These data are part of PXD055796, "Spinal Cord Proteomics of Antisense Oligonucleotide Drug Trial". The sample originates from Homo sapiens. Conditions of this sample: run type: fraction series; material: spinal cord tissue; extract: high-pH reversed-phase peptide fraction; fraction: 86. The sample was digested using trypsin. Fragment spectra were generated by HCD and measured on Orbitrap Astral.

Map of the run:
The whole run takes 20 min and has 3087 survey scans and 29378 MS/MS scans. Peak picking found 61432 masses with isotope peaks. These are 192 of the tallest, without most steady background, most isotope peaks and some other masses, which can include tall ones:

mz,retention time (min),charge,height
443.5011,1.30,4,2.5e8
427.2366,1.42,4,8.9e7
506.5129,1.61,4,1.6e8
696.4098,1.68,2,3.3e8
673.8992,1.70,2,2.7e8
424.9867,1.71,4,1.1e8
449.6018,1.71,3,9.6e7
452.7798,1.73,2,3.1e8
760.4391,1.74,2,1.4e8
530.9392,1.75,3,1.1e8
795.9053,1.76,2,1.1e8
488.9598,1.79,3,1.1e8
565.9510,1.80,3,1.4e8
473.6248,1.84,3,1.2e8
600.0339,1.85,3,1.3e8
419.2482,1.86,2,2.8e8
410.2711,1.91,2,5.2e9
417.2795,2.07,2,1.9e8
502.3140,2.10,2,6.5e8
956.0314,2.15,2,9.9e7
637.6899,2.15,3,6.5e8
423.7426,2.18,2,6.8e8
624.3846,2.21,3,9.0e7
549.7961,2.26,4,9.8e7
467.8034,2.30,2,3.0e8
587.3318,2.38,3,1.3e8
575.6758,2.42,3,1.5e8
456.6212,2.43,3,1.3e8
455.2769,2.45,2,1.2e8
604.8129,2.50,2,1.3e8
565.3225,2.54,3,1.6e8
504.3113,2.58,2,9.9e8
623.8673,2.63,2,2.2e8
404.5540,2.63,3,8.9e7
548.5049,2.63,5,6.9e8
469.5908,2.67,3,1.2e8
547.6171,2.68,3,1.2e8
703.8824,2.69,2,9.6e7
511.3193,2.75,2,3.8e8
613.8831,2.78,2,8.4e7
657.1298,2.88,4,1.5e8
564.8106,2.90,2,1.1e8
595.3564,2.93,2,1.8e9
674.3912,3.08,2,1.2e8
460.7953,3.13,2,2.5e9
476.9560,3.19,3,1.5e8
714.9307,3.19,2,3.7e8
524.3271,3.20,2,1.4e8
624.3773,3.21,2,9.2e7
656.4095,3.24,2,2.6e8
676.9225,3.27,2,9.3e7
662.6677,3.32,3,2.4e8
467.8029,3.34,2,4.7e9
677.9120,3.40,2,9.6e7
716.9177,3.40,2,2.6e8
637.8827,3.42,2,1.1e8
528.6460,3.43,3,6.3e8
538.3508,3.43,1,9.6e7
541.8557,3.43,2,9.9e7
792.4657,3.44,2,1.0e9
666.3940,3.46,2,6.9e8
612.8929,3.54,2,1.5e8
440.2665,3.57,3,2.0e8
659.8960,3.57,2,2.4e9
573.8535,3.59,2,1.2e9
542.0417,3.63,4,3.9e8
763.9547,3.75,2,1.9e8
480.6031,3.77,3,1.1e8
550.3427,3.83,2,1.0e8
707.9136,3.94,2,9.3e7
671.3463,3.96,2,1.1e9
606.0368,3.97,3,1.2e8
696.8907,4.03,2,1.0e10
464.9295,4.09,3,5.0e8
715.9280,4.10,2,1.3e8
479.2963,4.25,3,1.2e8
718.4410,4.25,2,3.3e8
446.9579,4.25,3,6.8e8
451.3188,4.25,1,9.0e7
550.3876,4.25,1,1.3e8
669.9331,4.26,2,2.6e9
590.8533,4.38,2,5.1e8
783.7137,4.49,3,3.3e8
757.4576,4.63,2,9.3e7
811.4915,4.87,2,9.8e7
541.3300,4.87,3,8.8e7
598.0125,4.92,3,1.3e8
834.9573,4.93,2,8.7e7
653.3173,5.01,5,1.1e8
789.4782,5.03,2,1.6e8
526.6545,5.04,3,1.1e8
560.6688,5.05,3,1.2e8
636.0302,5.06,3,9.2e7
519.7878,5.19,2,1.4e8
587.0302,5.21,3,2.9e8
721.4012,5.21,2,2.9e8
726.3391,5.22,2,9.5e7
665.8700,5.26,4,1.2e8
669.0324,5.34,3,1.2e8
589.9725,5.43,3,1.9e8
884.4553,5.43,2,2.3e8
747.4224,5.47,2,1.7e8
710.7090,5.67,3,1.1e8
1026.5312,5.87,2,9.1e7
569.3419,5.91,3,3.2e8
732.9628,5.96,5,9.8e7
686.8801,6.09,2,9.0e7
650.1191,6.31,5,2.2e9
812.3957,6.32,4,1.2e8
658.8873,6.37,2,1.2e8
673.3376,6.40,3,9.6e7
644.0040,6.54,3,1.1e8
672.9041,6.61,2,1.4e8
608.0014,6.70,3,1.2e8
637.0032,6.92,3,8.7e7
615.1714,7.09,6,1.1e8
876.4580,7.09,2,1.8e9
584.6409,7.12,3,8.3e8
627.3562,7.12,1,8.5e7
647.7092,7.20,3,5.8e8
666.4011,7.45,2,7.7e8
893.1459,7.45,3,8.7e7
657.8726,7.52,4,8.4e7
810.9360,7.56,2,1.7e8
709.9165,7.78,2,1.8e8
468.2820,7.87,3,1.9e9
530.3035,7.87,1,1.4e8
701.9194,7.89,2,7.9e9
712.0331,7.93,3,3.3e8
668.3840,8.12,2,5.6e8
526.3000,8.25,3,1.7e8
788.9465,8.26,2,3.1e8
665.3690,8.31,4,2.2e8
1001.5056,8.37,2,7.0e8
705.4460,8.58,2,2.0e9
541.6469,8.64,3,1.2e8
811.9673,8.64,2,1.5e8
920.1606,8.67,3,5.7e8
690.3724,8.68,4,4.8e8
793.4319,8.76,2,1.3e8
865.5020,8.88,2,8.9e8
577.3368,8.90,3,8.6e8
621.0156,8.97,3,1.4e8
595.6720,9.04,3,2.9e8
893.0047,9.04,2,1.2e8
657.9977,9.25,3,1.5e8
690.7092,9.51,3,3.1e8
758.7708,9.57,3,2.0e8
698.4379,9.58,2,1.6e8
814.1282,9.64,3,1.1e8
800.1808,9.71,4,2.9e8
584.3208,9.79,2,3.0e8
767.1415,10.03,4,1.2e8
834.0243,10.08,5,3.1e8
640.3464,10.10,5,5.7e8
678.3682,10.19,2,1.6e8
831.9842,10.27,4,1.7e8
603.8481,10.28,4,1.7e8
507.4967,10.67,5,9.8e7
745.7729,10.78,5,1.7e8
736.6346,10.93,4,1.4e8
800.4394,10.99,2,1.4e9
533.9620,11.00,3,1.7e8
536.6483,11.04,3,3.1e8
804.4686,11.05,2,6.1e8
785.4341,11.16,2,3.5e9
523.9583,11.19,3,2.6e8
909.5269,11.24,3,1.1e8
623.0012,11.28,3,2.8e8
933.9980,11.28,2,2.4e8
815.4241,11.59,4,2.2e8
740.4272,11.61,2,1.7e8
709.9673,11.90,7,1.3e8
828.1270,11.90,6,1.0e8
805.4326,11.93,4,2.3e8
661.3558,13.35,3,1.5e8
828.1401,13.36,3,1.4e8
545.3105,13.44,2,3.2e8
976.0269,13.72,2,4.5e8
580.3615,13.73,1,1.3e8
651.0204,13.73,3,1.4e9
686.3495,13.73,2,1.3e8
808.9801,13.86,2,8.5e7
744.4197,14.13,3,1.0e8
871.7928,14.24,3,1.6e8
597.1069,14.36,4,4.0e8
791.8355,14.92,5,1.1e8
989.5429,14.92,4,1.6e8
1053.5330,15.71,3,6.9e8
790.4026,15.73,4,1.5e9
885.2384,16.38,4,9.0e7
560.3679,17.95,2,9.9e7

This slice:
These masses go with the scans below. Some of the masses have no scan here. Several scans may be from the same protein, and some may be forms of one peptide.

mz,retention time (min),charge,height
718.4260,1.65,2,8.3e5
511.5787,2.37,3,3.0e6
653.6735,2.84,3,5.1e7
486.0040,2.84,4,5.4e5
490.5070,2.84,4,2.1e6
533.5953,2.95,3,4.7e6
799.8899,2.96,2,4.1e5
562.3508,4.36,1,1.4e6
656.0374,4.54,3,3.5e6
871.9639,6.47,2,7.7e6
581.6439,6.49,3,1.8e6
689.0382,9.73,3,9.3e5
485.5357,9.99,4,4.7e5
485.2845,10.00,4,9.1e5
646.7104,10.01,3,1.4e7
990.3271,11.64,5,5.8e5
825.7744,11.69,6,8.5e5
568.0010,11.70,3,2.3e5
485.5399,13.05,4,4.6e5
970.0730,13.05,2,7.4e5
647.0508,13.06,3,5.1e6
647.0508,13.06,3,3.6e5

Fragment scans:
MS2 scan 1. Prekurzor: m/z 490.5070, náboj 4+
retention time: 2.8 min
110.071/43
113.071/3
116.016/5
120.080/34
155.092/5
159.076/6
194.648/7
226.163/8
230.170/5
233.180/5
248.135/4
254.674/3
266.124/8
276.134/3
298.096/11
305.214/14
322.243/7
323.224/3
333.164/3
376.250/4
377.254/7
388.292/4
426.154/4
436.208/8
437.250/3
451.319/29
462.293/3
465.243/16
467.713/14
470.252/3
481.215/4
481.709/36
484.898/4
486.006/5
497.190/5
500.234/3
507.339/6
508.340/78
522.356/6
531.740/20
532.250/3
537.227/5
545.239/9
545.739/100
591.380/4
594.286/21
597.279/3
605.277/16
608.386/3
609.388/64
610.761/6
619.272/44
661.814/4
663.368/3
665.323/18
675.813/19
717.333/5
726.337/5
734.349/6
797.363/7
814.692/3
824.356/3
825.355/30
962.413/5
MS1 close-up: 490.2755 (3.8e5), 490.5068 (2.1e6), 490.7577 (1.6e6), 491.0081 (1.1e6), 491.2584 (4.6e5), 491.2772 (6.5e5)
Ions assigned:
y1 +K[TMTpro] 451.32
y1(2+) 226.16
y2 +G 508.34
y2(2+) 254.67
y3 +T 609.39
b1 +[TMTpro]-C[Carbamidomethyl] 465.24
b2 +E 594.29
b3 +A 665.32
b4 +C[Carbamidomethyl] 825.36
b5 +H 962.41
b5(2+) 481.71
b6(2+) +Q 545.74
b7(2+) +F 619.27
b8(2+) +I 675.81
b9(2+) +T 726.34
y3-18 591.38
b6-17(2+) 537.23
b7-17(2+) 610.76
b9-18(2+) 717.33
a1 437.25
a4 797.36
prec-18(4+) 486.01
int. TG 159.08
int. HQ 266.12
int. QF 276.13
int. C[Carbamidomethyl]H 298.10
int. C[Carbamidomethyl]HQ 426.15
int. AC[Carbamidomethyl]HQ 497.19
imm H 110.07
imm F 120.08
whole tag 305.21
Proposed sequence: [TMTpro]-C[Carbamidomethyl]EAC[Carbamidomethyl]HQFITGK[TMTpro] - 0.99
From: Actin-binding LIM protein 1 (ABLIM1, O14639)

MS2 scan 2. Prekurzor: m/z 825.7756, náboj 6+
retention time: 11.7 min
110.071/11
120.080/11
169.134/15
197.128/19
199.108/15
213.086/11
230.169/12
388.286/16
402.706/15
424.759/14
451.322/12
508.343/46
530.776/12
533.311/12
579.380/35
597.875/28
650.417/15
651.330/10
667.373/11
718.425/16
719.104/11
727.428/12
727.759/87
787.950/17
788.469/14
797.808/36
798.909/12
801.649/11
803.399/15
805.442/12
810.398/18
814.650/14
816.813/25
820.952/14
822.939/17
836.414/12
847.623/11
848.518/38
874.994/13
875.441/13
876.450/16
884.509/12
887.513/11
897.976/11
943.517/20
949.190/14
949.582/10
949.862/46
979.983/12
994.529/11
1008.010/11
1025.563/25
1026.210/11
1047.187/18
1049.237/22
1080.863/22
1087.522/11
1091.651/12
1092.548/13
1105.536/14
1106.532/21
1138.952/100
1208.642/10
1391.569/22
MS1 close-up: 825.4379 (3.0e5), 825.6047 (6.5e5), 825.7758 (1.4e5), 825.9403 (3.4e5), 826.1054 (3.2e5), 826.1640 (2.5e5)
Ions assigned:
y1 +K[TMTpro] 451.32
y2 +G 508.34
y3 +A 579.38
y4 +A 650.42
y6 +PT 848.52
y6(2+) 424.76
b6(2+) 597.88
b10(2+) 787.95
b12(2+) +SS 874.99
b13(3+) +K[TMTpro] 727.76
b15(3+) +PI 797.81
b16(3+) +G 816.81
b18(3+) +PD 887.51
b22(3+) 1025.56
b23(3+) +A 1049.24
y14-18(2+) 836.41
imm F 120.08
Proposed sequence: [TMTpro]-K[TMTpro]EGITGPPADSSK[TMTpro]PIGPDDAIDALSSDFTC[Carbamidomethyl]GSPTAAGK[TMTpro] picked at isotope +2 - 0.90
From: Calpastatin (CAST, P20810)

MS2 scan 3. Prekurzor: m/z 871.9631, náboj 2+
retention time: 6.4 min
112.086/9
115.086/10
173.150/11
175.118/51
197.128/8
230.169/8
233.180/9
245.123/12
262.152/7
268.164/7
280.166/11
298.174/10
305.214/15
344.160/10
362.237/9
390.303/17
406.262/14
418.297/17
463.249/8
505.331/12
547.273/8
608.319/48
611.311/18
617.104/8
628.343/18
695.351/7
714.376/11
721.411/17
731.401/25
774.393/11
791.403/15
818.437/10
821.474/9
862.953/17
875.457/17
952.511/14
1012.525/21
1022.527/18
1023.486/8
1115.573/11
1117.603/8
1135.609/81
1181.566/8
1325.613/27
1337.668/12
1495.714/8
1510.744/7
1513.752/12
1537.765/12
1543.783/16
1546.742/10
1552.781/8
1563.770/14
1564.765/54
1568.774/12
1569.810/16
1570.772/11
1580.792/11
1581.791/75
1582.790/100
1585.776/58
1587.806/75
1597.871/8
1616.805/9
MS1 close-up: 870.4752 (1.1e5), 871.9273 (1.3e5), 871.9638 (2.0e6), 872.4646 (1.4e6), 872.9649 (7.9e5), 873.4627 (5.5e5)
Ions assigned:
y1 +R 175.12
y2 +S 262.15
y7 731.40
y8 +S 818.44
y9 +G 875.46
y10 +F 1022.53
y11 +I 1135.61
y13 +SD 1337.67
b1 +[TMTpro]-T 406.26
b3 +SD 608.32
b4 +I 721.41
b7 +FGS 1012.53
y2-17 245.12
y7-17 714.38
y11-18 1117.60
prec-18(2+) 862.95
int. PVT-18 280.17
int. PVT 298.17
imm R-17 112.09
whole tag 305.21
Proposed sequence: [TMTpro]-TSDIFGSPVTATSR - 0.99
From: Jupiter microtubule associated homolog 2 (JPT2, Q9H910)

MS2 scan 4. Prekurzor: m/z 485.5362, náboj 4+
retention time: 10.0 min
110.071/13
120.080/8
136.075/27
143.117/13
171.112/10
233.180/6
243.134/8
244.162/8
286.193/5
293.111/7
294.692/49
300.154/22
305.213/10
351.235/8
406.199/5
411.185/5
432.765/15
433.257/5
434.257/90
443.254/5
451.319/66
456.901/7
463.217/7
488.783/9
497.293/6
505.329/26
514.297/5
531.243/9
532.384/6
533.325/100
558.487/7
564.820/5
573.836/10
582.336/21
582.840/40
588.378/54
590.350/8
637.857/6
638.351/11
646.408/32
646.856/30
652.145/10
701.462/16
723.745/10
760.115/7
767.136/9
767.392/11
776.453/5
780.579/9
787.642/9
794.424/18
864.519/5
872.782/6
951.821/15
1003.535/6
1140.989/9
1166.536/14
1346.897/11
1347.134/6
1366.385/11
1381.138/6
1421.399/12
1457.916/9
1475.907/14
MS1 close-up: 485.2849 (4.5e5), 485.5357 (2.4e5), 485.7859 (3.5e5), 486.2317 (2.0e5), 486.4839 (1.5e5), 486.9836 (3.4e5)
Ions assigned:
y1 +K[TMTpro] 451.32
y2 +H 588.38
y2(2+) 294.69
y3 +L 701.46
y3(2+) 351.24
y4 +Y 864.52
y4(2+) 432.77
y5(2+) +E 497.29
y7(2+) +GL 582.34
y8(2+) +E 646.86
b1 +[TMTpro]-E 434.26
b2 +V 533.33
b3 +L 646.41
y8-18(2+) 637.86
y8-17(2+) 638.35
a2 505.33
int. GL-28 143.12
int. GL 171.11
int. LE 243.13
int. EY 293.11
int. LEG 300.15
int. LEY 406.20
int. GLEY 463.22
imm H 110.07
imm Y 136.08
whole tag 305.21
y7(2+) iso1 582.84
Proposed sequence: [TMTpro]-EVLEGLEYLHK[TMTpro] picked at isotope +1 - 0.99
From: Serine/threonine-protein kinase OSR1 (OXSR1, O95747)

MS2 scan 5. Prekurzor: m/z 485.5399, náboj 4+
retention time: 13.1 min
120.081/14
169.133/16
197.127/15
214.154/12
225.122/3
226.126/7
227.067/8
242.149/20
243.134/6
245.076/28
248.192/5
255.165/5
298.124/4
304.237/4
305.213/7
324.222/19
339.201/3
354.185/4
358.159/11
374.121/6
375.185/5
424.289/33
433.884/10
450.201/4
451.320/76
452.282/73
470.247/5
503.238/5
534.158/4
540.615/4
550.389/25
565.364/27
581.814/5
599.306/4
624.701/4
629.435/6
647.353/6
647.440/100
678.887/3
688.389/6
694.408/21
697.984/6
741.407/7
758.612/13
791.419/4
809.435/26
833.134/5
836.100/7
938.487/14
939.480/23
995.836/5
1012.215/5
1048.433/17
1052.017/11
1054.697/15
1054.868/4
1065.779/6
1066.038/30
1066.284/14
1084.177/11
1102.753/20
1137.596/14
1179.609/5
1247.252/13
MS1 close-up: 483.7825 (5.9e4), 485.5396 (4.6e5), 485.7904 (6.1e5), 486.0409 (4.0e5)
Ions assigned:
y1 +K[TMTpro] 451.32
y2 +V 550.39
y3 +P 647.44
y3(2+) 324.22
b1 +[TMTpro]-F 452.28
b2 +I 565.36
b3 +E 694.41
b4 +D 809.44
b5 +E 938.49
b7 +LQ 1179.61
y9-18(2+) 678.89
b4-18 791.42
a1 424.29
int. PV-28 169.13
int. PV 197.13
int. LQ-28 214.15
int. IE-18 225.12
int. ED-18 227.07
int. LQ 242.15
int. IE 243.13
int. ED 245.08
int. QIP 339.20
int. IED 358.16
int. EDE 374.12
imm F 120.08
whole tag 305.21
Proposed sequence: [TMTpro]-FIEDELQIPVK[TMTpro] - 0.99
From: Adenylosuccinate synthetase isozyme 2 (ADSS2, P30520)

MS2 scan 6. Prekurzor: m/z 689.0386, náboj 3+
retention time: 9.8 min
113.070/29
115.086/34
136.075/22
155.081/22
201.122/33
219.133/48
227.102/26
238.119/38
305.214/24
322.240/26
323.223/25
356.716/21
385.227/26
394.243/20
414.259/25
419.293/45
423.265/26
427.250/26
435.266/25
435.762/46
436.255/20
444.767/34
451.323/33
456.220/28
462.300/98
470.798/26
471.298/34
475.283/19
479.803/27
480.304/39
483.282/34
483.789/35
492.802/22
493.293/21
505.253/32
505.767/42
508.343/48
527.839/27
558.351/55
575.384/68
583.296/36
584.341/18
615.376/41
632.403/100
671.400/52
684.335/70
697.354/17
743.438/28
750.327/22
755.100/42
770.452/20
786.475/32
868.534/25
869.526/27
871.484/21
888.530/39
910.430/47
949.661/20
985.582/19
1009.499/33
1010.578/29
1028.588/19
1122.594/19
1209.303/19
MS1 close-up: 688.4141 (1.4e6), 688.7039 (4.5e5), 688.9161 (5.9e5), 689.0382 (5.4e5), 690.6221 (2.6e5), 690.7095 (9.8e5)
Ions assigned:
y1 +K[TMTpro] 451.32
y2 +G 508.34
y3 +Y 671.40
y5 +EA 871.48
b1 +[TMTpro]-M 436.26
b2 +M[Oxidation] 583.30
b3 +T 684.34
b5 +PE 910.43
b6 +V 1009.50
b7 +L 1122.59
imm Y 136.08
whole tag 305.21
Proposed sequence: [TMTpro]-MM[Oxidation]TPEVLAEAYGK[TMTpro] picked at isotope +1 - 0.95
From: 5'-nucleotidase domain-containing protein 1 (NT5DC1, Q5TFE4)

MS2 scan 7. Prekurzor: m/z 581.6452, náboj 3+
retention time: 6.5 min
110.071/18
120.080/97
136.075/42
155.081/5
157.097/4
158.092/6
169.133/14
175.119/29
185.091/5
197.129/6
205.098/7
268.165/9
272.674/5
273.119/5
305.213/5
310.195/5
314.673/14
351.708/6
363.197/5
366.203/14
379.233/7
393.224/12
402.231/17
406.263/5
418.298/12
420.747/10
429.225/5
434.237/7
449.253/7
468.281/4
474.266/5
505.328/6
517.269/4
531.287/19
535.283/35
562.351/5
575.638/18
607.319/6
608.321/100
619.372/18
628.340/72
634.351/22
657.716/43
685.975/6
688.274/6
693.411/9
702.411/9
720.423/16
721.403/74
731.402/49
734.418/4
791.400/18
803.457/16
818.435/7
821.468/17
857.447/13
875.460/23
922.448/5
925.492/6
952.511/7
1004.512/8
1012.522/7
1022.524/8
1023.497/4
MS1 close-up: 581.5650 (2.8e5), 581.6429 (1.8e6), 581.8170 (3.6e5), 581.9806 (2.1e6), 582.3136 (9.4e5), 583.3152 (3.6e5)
Same neutral mass as scan 3, in a different charge state and at about the same time. Recurring here: that scan's b3, b4, b7, y1, y7, y8, y9 and y10.
Ions assigned:
y1 +R 175.12
y3 +TS 363.20
y4 +A 434.24
y5 +T 535.28
y6 +V 634.35
y7 +P 731.40
y7(2+) 366.20
y8 +S 818.44
y9 +G 875.46
y10 +F 1022.52
b1 +[TMTpro]-T 406.26
b3 +SD 608.32
b4 +I 721.40
b6 +FG 925.49
b7 +S 1012.52
y1-17 158.09
y5-18 517.27
y9-18 857.45
y9-18(2+) 429.23
y10-18 1004.51
a4 693.41
prec-18(3+) 575.64
int. SP-28 157.10
int. PV-28 169.13
int. SP 185.09
int. PV 197.13
int. FG 205.10
imm F 120.08
whole tag 305.21
Proposed sequence: [TMTpro]-TSDIFGSPVTATSR - 0.99
From: Jupiter microtubule associated homolog 2 (JPT2, Q9H910)

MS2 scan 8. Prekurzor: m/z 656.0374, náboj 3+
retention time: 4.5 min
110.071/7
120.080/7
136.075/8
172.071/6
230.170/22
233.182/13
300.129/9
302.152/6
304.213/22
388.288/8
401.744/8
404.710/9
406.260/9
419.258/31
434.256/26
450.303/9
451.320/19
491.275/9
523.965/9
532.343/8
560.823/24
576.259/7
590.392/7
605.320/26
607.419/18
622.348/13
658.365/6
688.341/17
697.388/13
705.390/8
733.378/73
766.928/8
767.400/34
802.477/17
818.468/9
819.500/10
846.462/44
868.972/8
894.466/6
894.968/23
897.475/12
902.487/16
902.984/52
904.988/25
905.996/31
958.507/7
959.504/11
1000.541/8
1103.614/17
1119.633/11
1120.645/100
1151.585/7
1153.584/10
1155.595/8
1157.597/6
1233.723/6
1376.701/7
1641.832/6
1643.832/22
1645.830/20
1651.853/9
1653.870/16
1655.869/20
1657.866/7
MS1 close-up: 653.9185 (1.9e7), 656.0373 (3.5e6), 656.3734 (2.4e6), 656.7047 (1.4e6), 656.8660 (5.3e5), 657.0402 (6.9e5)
Ions assigned:
y1 +K[TMTpro] 451.32
y2 +R 607.42
y2(2+) 304.21
y4 +PD 819.50
y7 +PGF 1120.65
y7(2+) 560.82
y8 +I 1233.72
y11(2+) +GNQ 766.93
b1 +[TMTpro]-E 434.26
b2 +G 491.28
b3 +N 605.32
b4 +Q 733.38
b5 +I 846.46
b7 +PG 1000.54
y2-17 590.39
y4-17 802.48
y4-17(2+) 401.74
y7-17 1103.61
a1 406.26
a5 818.47
int. GN 172.07
int. GNQ 300.13
int. PGF 302.15
imm F 120.08
Proposed sequence: [TMTpro]-EGNQIPGFPDRK[TMTpro] - 0.99
From: Rab-like protein 3 (RABL3, Q5HYI8)

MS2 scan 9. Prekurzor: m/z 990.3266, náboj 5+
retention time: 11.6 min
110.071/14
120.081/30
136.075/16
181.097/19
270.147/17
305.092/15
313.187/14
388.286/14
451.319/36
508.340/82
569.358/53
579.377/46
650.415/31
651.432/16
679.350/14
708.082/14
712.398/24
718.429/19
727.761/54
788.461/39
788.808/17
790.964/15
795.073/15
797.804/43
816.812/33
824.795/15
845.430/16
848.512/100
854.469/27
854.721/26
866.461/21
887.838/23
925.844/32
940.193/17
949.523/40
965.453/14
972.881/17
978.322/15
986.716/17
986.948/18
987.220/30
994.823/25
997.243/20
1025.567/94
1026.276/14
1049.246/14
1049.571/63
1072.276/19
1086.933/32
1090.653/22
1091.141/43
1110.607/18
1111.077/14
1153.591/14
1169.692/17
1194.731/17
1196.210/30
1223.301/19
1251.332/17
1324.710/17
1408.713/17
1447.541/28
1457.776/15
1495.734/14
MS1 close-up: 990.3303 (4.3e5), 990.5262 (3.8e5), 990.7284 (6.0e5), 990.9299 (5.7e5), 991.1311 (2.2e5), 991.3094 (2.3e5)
Ions assigned:
y1 +K[TMTpro] 451.32
y2 +G 508.34
y3 +A 579.38
y4 +A 650.42
y6 +PT 848.51
b5(2+) 569.36
b6 +G 1194.73
b13(2+) 1091.14
b13(3+) 727.76
b15(2+) +PI 1196.21
b15(3+) 797.80
b16(3+) +G 816.81
b19(3+) +PDD 925.84
b20(3+) +A 949.52
b21(3+) +I 987.22
b22(3+) +D 1025.57
b23(3+) +A 1049.25
b24(3+) +L 1086.93
b12-17(2+) 866.46
prec-18(5+) 986.72
int. C[Carbamidomethyl]GS 305.09
imm F 120.08
Proposed sequence: [TMTpro]-K[TMTpro]EGITGPPADSSK[TMTpro]PIGPDDAIDALSSDFTC[Carbamidomethyl]GSPTAAGK[TMTpro] - 0.90
From: Calpastatin (CAST, P20810)

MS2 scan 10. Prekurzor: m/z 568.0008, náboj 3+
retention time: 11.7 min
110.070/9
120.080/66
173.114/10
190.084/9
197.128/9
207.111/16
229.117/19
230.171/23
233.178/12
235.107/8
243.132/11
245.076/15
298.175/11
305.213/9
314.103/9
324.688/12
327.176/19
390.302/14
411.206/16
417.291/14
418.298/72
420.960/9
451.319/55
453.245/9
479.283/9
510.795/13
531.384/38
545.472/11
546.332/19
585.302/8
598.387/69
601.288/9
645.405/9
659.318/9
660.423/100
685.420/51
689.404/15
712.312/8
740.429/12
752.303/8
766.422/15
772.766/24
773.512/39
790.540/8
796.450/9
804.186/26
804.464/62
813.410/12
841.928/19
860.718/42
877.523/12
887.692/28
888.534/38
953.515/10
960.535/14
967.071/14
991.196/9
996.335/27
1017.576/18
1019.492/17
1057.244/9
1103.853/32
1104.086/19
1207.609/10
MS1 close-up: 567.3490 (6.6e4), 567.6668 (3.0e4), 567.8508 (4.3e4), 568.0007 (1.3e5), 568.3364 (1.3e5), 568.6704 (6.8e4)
Ions assigned:
y1 +K[TMTpro] 451.32
y2 +F 598.39
y3 +S 685.42
b1 +[TMTpro]-L 418.30
b2 +I 531.38
b3 +E 660.42
b4 +L 773.51
b5 +D 888.53
b6 +E 1017.58
y4-18 796.45
a1 390.30
int. SF-28 207.11
int. LD 229.12
int. SF 235.11
int. IE 243.13
int. DE 245.08
imm F 120.08
whole tag 305.21
Proposed sequence: [TMTpro]-LIELDESFK[TMTpro] - 0.99
From: C-myc promoter-binding protein (DENND4A, Q7Z401)

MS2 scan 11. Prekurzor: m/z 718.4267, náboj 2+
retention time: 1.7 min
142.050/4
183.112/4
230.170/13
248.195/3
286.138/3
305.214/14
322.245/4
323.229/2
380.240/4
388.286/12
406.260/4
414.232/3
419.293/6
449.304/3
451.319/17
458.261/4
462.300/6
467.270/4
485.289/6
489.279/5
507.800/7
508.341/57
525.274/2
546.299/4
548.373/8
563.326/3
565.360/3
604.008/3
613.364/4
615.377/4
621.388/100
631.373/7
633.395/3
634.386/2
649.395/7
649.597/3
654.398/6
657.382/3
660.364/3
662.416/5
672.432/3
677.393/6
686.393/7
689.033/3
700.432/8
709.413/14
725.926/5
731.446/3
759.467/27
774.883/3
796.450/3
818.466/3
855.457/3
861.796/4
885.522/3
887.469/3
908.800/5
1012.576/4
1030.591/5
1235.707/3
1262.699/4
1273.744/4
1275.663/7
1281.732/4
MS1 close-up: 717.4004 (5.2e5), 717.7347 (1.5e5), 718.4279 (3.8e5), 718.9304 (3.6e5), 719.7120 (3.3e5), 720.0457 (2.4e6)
Ions assigned:
y1 +K[TMTpro] 451.32
y2 +G 508.34
y3 +G 565.36
y4 +P 662.42
y5 +P 759.47
y5(2+) 380.24
b1 +[TMTpro]-R[Deamidated] 462.30
b3 +TN 677.39
b3-17 660.36
a3 649.40
whole tag 305.21
Proposed sequence: [TMTpro]-R[Deamidated]TNPPGGK[TMTpro] - 0.90
From: Jupiter microtubule associated homolog 2 (JPT2, Q9H910)

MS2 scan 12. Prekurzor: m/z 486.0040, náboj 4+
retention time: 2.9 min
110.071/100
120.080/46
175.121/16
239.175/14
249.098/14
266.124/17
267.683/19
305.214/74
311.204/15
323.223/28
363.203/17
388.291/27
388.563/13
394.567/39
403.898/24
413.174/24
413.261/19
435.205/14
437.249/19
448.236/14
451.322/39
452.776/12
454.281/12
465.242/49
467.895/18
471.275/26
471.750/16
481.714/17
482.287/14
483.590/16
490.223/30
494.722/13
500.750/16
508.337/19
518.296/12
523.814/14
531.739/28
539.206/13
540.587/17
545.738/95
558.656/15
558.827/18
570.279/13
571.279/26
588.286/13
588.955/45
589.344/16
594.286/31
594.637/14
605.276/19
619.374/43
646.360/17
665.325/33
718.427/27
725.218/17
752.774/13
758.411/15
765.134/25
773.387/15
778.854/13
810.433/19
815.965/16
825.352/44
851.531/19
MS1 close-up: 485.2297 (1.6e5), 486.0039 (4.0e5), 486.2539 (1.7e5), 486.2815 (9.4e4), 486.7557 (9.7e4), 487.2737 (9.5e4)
Relative to scan 1, the neutral mass is about 18.01 Da lighter. The peaks in common include that scan's b1, b2, b3, b4, b5(2+), b6(2+), y1 and y2.
Ions assigned:
y1 +K[TMTpro] 451.32
y2 +G 508.34
y5 +FIT[Dehydrated] 851.53
y7(2+) +HQ 558.83
b1 +[TMTpro]-C[Carbamidomethyl] 465.24
b2 +E 594.29
b3 +A 665.33
b4 +C[Carbamidomethyl] 825.35
b5(2+) +H 481.71
b6(2+) +Q 545.74
a1 437.25
imm H 110.07
imm F 120.08
whole tag 305.21
Proposed sequence: [TMTpro]-C[Carbamidomethyl]EAC[Carbamidomethyl]HQFIT[Dehydrated]GK[TMTpro] - 0.85
From: Actin-binding LIM protein 1 (ABLIM1, O14639)

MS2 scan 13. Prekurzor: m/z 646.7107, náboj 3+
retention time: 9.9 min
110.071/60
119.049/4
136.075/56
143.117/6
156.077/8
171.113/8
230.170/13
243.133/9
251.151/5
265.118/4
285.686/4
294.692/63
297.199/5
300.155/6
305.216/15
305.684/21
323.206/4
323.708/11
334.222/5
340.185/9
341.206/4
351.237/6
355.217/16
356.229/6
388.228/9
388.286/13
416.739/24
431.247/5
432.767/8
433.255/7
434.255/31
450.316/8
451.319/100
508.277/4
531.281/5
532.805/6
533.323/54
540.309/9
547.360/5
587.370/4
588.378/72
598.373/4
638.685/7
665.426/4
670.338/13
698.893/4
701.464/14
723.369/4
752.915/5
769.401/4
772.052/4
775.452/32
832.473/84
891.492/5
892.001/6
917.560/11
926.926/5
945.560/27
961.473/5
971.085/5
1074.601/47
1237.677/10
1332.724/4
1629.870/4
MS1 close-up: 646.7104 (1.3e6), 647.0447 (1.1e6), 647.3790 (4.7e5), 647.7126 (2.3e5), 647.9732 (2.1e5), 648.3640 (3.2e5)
Ions assigned:
y1 +K[TMTpro] 451.32
y2 +H 588.38
y2(2+) 294.69
y3 +L 701.46
y3(2+) 351.24
y4(2+) +Y 432.77
b1 +[TMTpro]-E 434.26
b2 +V 533.32
b4 +LE 775.45
b5 +G 832.47
b6 +L 945.56
b7 +E 1074.60
b8 +Y 1237.68
b9-18 1332.72
a6 917.56
int. GL-28 143.12
int. GL 171.11
int. LE 243.13
int. LH 251.15
int. LEG 300.16
imm H 110.07
imm Y 136.08
whole tag 305.22
Proposed sequence: [TMTpro]-EVLEGLEYLHK[TMTpro] - 0.99
From: Serine/threonine-protein kinase OSR1 (OXSR1, O95747)

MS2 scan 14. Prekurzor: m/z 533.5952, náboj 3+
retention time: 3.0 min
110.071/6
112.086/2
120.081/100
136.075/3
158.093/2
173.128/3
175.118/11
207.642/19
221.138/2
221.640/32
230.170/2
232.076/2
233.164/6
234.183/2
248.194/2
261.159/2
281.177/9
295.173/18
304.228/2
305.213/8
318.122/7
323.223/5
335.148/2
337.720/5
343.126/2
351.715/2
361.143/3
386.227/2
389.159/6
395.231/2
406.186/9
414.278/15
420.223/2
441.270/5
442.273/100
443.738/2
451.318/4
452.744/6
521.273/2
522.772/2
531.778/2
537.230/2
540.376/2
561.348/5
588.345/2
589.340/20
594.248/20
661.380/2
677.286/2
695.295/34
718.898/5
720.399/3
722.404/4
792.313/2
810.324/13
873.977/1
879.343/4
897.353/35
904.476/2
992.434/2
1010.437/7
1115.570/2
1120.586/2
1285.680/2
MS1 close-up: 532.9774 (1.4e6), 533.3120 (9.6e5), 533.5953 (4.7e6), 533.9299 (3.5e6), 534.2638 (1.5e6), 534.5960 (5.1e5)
Ions assigned:
y1 +R 175.12
y2 +C[Carbamidomethyl] 335.15
y3 +A 406.19
y4 +M 537.23
y5 +G 594.25
y6 +T 695.30
y7 +D 810.32
y8 +S 897.35
y9 +L 1010.44
b1 +[TMTpro]-H 442.27
b1(2+) 221.64
b2 +F 589.34
b2(2+) 295.17
b3(2+) +L 351.72
b4(2+) +S 395.23
b5 +D 904.48
b5(2+) 452.74
b7(2+) +TG 531.78
y1-17 158.09
y2-17 318.12
y3-17 389.16
y6-18 677.29
y7-18 792.31
y8-18 879.34
y9-18 992.43
b4-18(2+) 386.23
b5-18(2+) 443.74
b7-18(2+) 522.77
a1 414.28
a2 561.35
int. AC[Carbamidomethyl] 232.08
int. FL-28 233.16
int. FL 261.16
imm H 110.07
imm R-17 112.09
imm F 120.08
whole tag 305.21
Proposed sequence: [TMTpro]-HFLSDTGMAC[Carbamidomethyl]R - 0.99
From: 5'-nucleotidase domain-containing protein 1 (NT5DC1, Q5TFE4)

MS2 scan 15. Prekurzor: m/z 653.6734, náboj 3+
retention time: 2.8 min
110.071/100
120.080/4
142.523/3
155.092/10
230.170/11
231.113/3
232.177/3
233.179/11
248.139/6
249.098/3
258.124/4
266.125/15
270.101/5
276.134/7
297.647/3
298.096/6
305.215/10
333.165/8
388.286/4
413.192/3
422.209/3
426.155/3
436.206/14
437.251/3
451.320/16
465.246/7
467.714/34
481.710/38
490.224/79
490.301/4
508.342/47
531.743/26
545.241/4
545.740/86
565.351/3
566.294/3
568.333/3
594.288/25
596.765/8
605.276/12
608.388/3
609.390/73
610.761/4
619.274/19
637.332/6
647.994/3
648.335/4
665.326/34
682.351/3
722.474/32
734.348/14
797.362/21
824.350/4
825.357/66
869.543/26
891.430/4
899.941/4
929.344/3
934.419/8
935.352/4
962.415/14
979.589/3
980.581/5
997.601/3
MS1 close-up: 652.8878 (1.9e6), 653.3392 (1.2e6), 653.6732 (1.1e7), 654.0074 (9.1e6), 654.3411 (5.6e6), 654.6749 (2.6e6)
Same neutral mass as scan 1, at another charge and at about the same time. Shared peaks include scan 1's b4, b5, b5(2+), b6(2+), b7(2+), y1, y2 and y3.
Ions assigned:
y1 +K[TMTpro] 451.32
y2 +G 508.34
y3 +T 609.39
y4 +I 722.47
y5 +F 869.54
y6 +Q 997.60
b1 +[TMTpro]-C[Carbamidomethyl] 465.25
b2 +E 594.29
b3 +A 665.33
b4 +C[Carbamidomethyl] 825.36
b5 +H 962.42
b5(2+) 481.71
b6(2+) +Q 545.74
b7(2+) +F 619.27
y6-18 979.59
y6-17 980.58
y6-18(2+) 490.30
b7-17(2+) 610.76
a1 437.25
a2 566.29
a3 637.33
a4 797.36
a5 934.42
prec-17(3+) 647.99
int. QF-28 248.14
int. HQ 266.13
int. C[Carbamidomethyl]H-28 270.10
int. QF 276.13
int. C[Carbamidomethyl]H 298.10
int. HQF 413.19
int. C[Carbamidomethyl]HQ 426.16
imm H 110.07
imm F 120.08
whole tag 305.22
Proposed sequence: [TMTpro]-C[Carbamidomethyl]EAC[Carbamidomethyl]HQFITGK[TMTpro] - 0.99
From: Actin-binding LIM protein 1 (ABLIM1, O14639)

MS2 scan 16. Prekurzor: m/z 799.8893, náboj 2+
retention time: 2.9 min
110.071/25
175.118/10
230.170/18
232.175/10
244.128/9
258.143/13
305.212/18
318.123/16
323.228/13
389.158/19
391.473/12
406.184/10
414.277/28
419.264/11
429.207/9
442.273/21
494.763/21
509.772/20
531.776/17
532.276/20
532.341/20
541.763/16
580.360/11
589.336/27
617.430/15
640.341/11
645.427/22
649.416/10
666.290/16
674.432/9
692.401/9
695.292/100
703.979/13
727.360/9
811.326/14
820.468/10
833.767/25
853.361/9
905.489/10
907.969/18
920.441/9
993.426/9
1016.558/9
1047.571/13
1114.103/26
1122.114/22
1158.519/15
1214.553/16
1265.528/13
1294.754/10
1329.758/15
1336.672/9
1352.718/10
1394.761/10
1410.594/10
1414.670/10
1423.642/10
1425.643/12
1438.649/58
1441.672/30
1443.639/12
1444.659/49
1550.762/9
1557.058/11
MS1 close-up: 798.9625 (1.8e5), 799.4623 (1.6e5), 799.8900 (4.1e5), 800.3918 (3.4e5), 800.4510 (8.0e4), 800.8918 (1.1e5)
The same neutral mass as scan 14, at another charge and at about the same time. Shared peaks include scan 14's b1, b2, b7(2+), y1, y3 and y6.
Ions assigned:
y1 +R 175.12
y3 +AC[Carbamidomethyl] 406.18
y6 +TGM 695.29
b1 +[TMTpro]-H 442.27
b2 +F 589.34
b7(2+) 531.78
y2-17 318.12
y3-17 389.16
a1 414.28
a3 674.43
imm H 110.07
whole tag 305.21
b7(2+) iso1 532.28
Proposed sequence: [TMTpro]-HFLSDTGMAC[Carbamidomethyl]R - 0.99
From: 5'-nucleotidase domain-containing protein 1 (NT5DC1, Q5TFE4)

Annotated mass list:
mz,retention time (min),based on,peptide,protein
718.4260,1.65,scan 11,[TMTpro]-R[Deamidated]TNPPGGK[TMTpro],JPT2
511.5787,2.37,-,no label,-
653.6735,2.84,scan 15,[TMTpro]-C[Carbamidomethyl]EAC[Carbamidomethyl]HQFITGK[TMTpro],ABLIM1
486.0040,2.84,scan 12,[TMTpro]-C[Carbamidomethyl]EAC[Carbamidomethyl]HQFIT[Dehydrated]GK[TMTpro],ABLIM1
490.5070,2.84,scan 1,[TMTpro]-C[Carbamidomethyl]EAC[Carbamidomethyl]HQFITGK[TMTpro],ABLIM1
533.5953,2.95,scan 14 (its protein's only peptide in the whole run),[TMTpro]-HFLSDTGMAC[Carbamidomethyl]R,NT5DC1 (rests on one peptide)
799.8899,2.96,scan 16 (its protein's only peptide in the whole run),[TMTpro]-HFLSDTGMAC[Carbamidomethyl]R,NT5DC1 (rests on one peptide)
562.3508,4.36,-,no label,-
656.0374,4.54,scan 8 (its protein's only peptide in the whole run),[TMTpro]-EGNQIPGFPDRK[TMTpro],RABL3 (rests on one peptide)
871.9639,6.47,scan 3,[TMTpro]-TSDIFGSPVTATSR,JPT2
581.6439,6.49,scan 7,[TMTpro]-TSDIFGSPVTATSR,JPT2
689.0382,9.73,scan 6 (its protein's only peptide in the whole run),[TMTpro]-MM[Oxidation]TPEVLAEAYGK[TMTpro] picked at isotope +1,NT5DC1 (rests on one peptide)
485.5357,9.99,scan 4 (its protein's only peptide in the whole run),[TMTpro]-EVLEGLEYLHK[TMTpro] picked at isotope +1,OXSR1 (rests on one peptide)
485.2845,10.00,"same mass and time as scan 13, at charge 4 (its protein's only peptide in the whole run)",[TMTpro]-EVLEGLEYLHK[TMTpro],OXSR1 (rests on one peptide)
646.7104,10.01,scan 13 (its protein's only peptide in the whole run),[TMTpro]-EVLEGLEYLHK[TMTpro],OXSR1 (rests on one peptide)
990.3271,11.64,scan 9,[TMTpro]-K[TMTpro]EGITGPPADSSK[TMTpro]PIGPDDAIDALSSDFTC[Carbamidomethyl]GSPTAAGK[TMTpro],CAST
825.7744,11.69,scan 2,[TMTpro]-K[TMTpro]EGITGPPADSSK[TMTpro]PIGPDDAIDALSSDFTC[Carbamidomethyl]GSPTAAGK[TMTpro] picked at isotope +2,CAST
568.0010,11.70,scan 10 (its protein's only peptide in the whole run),[TMTpro]-LIELDESFK[TMTpro],DENND4A (rests on one peptide)
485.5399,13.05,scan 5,[TMTpro]-FIEDELQIPVK[TMTpro],ADSS2
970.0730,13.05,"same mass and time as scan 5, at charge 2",[TMTpro]-FIEDELQIPVK[TMTpro],ADSS2
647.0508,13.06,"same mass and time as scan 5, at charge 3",[TMTpro]-FIEDELQIPVK[TMTpro],ADSS2
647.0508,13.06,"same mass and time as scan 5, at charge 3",[TMTpro]-FIEDELQIPVK[TMTpro],ADSS2

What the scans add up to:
- Scans 3, 7 and 11: 2 peptides of Jupiter microtubule associated homolog 2 (JPT2, Q9H910). These scans cover residues 60-67 and 91-104 of its 190 residues.
- Scans 6, 14 and 16: 2 peptides of 5'-nucleotidase domain-containing protein 1 (NT5DC1, Q5TFE4). These scans cover residues 93-105 and 110-120 of its 455 residues.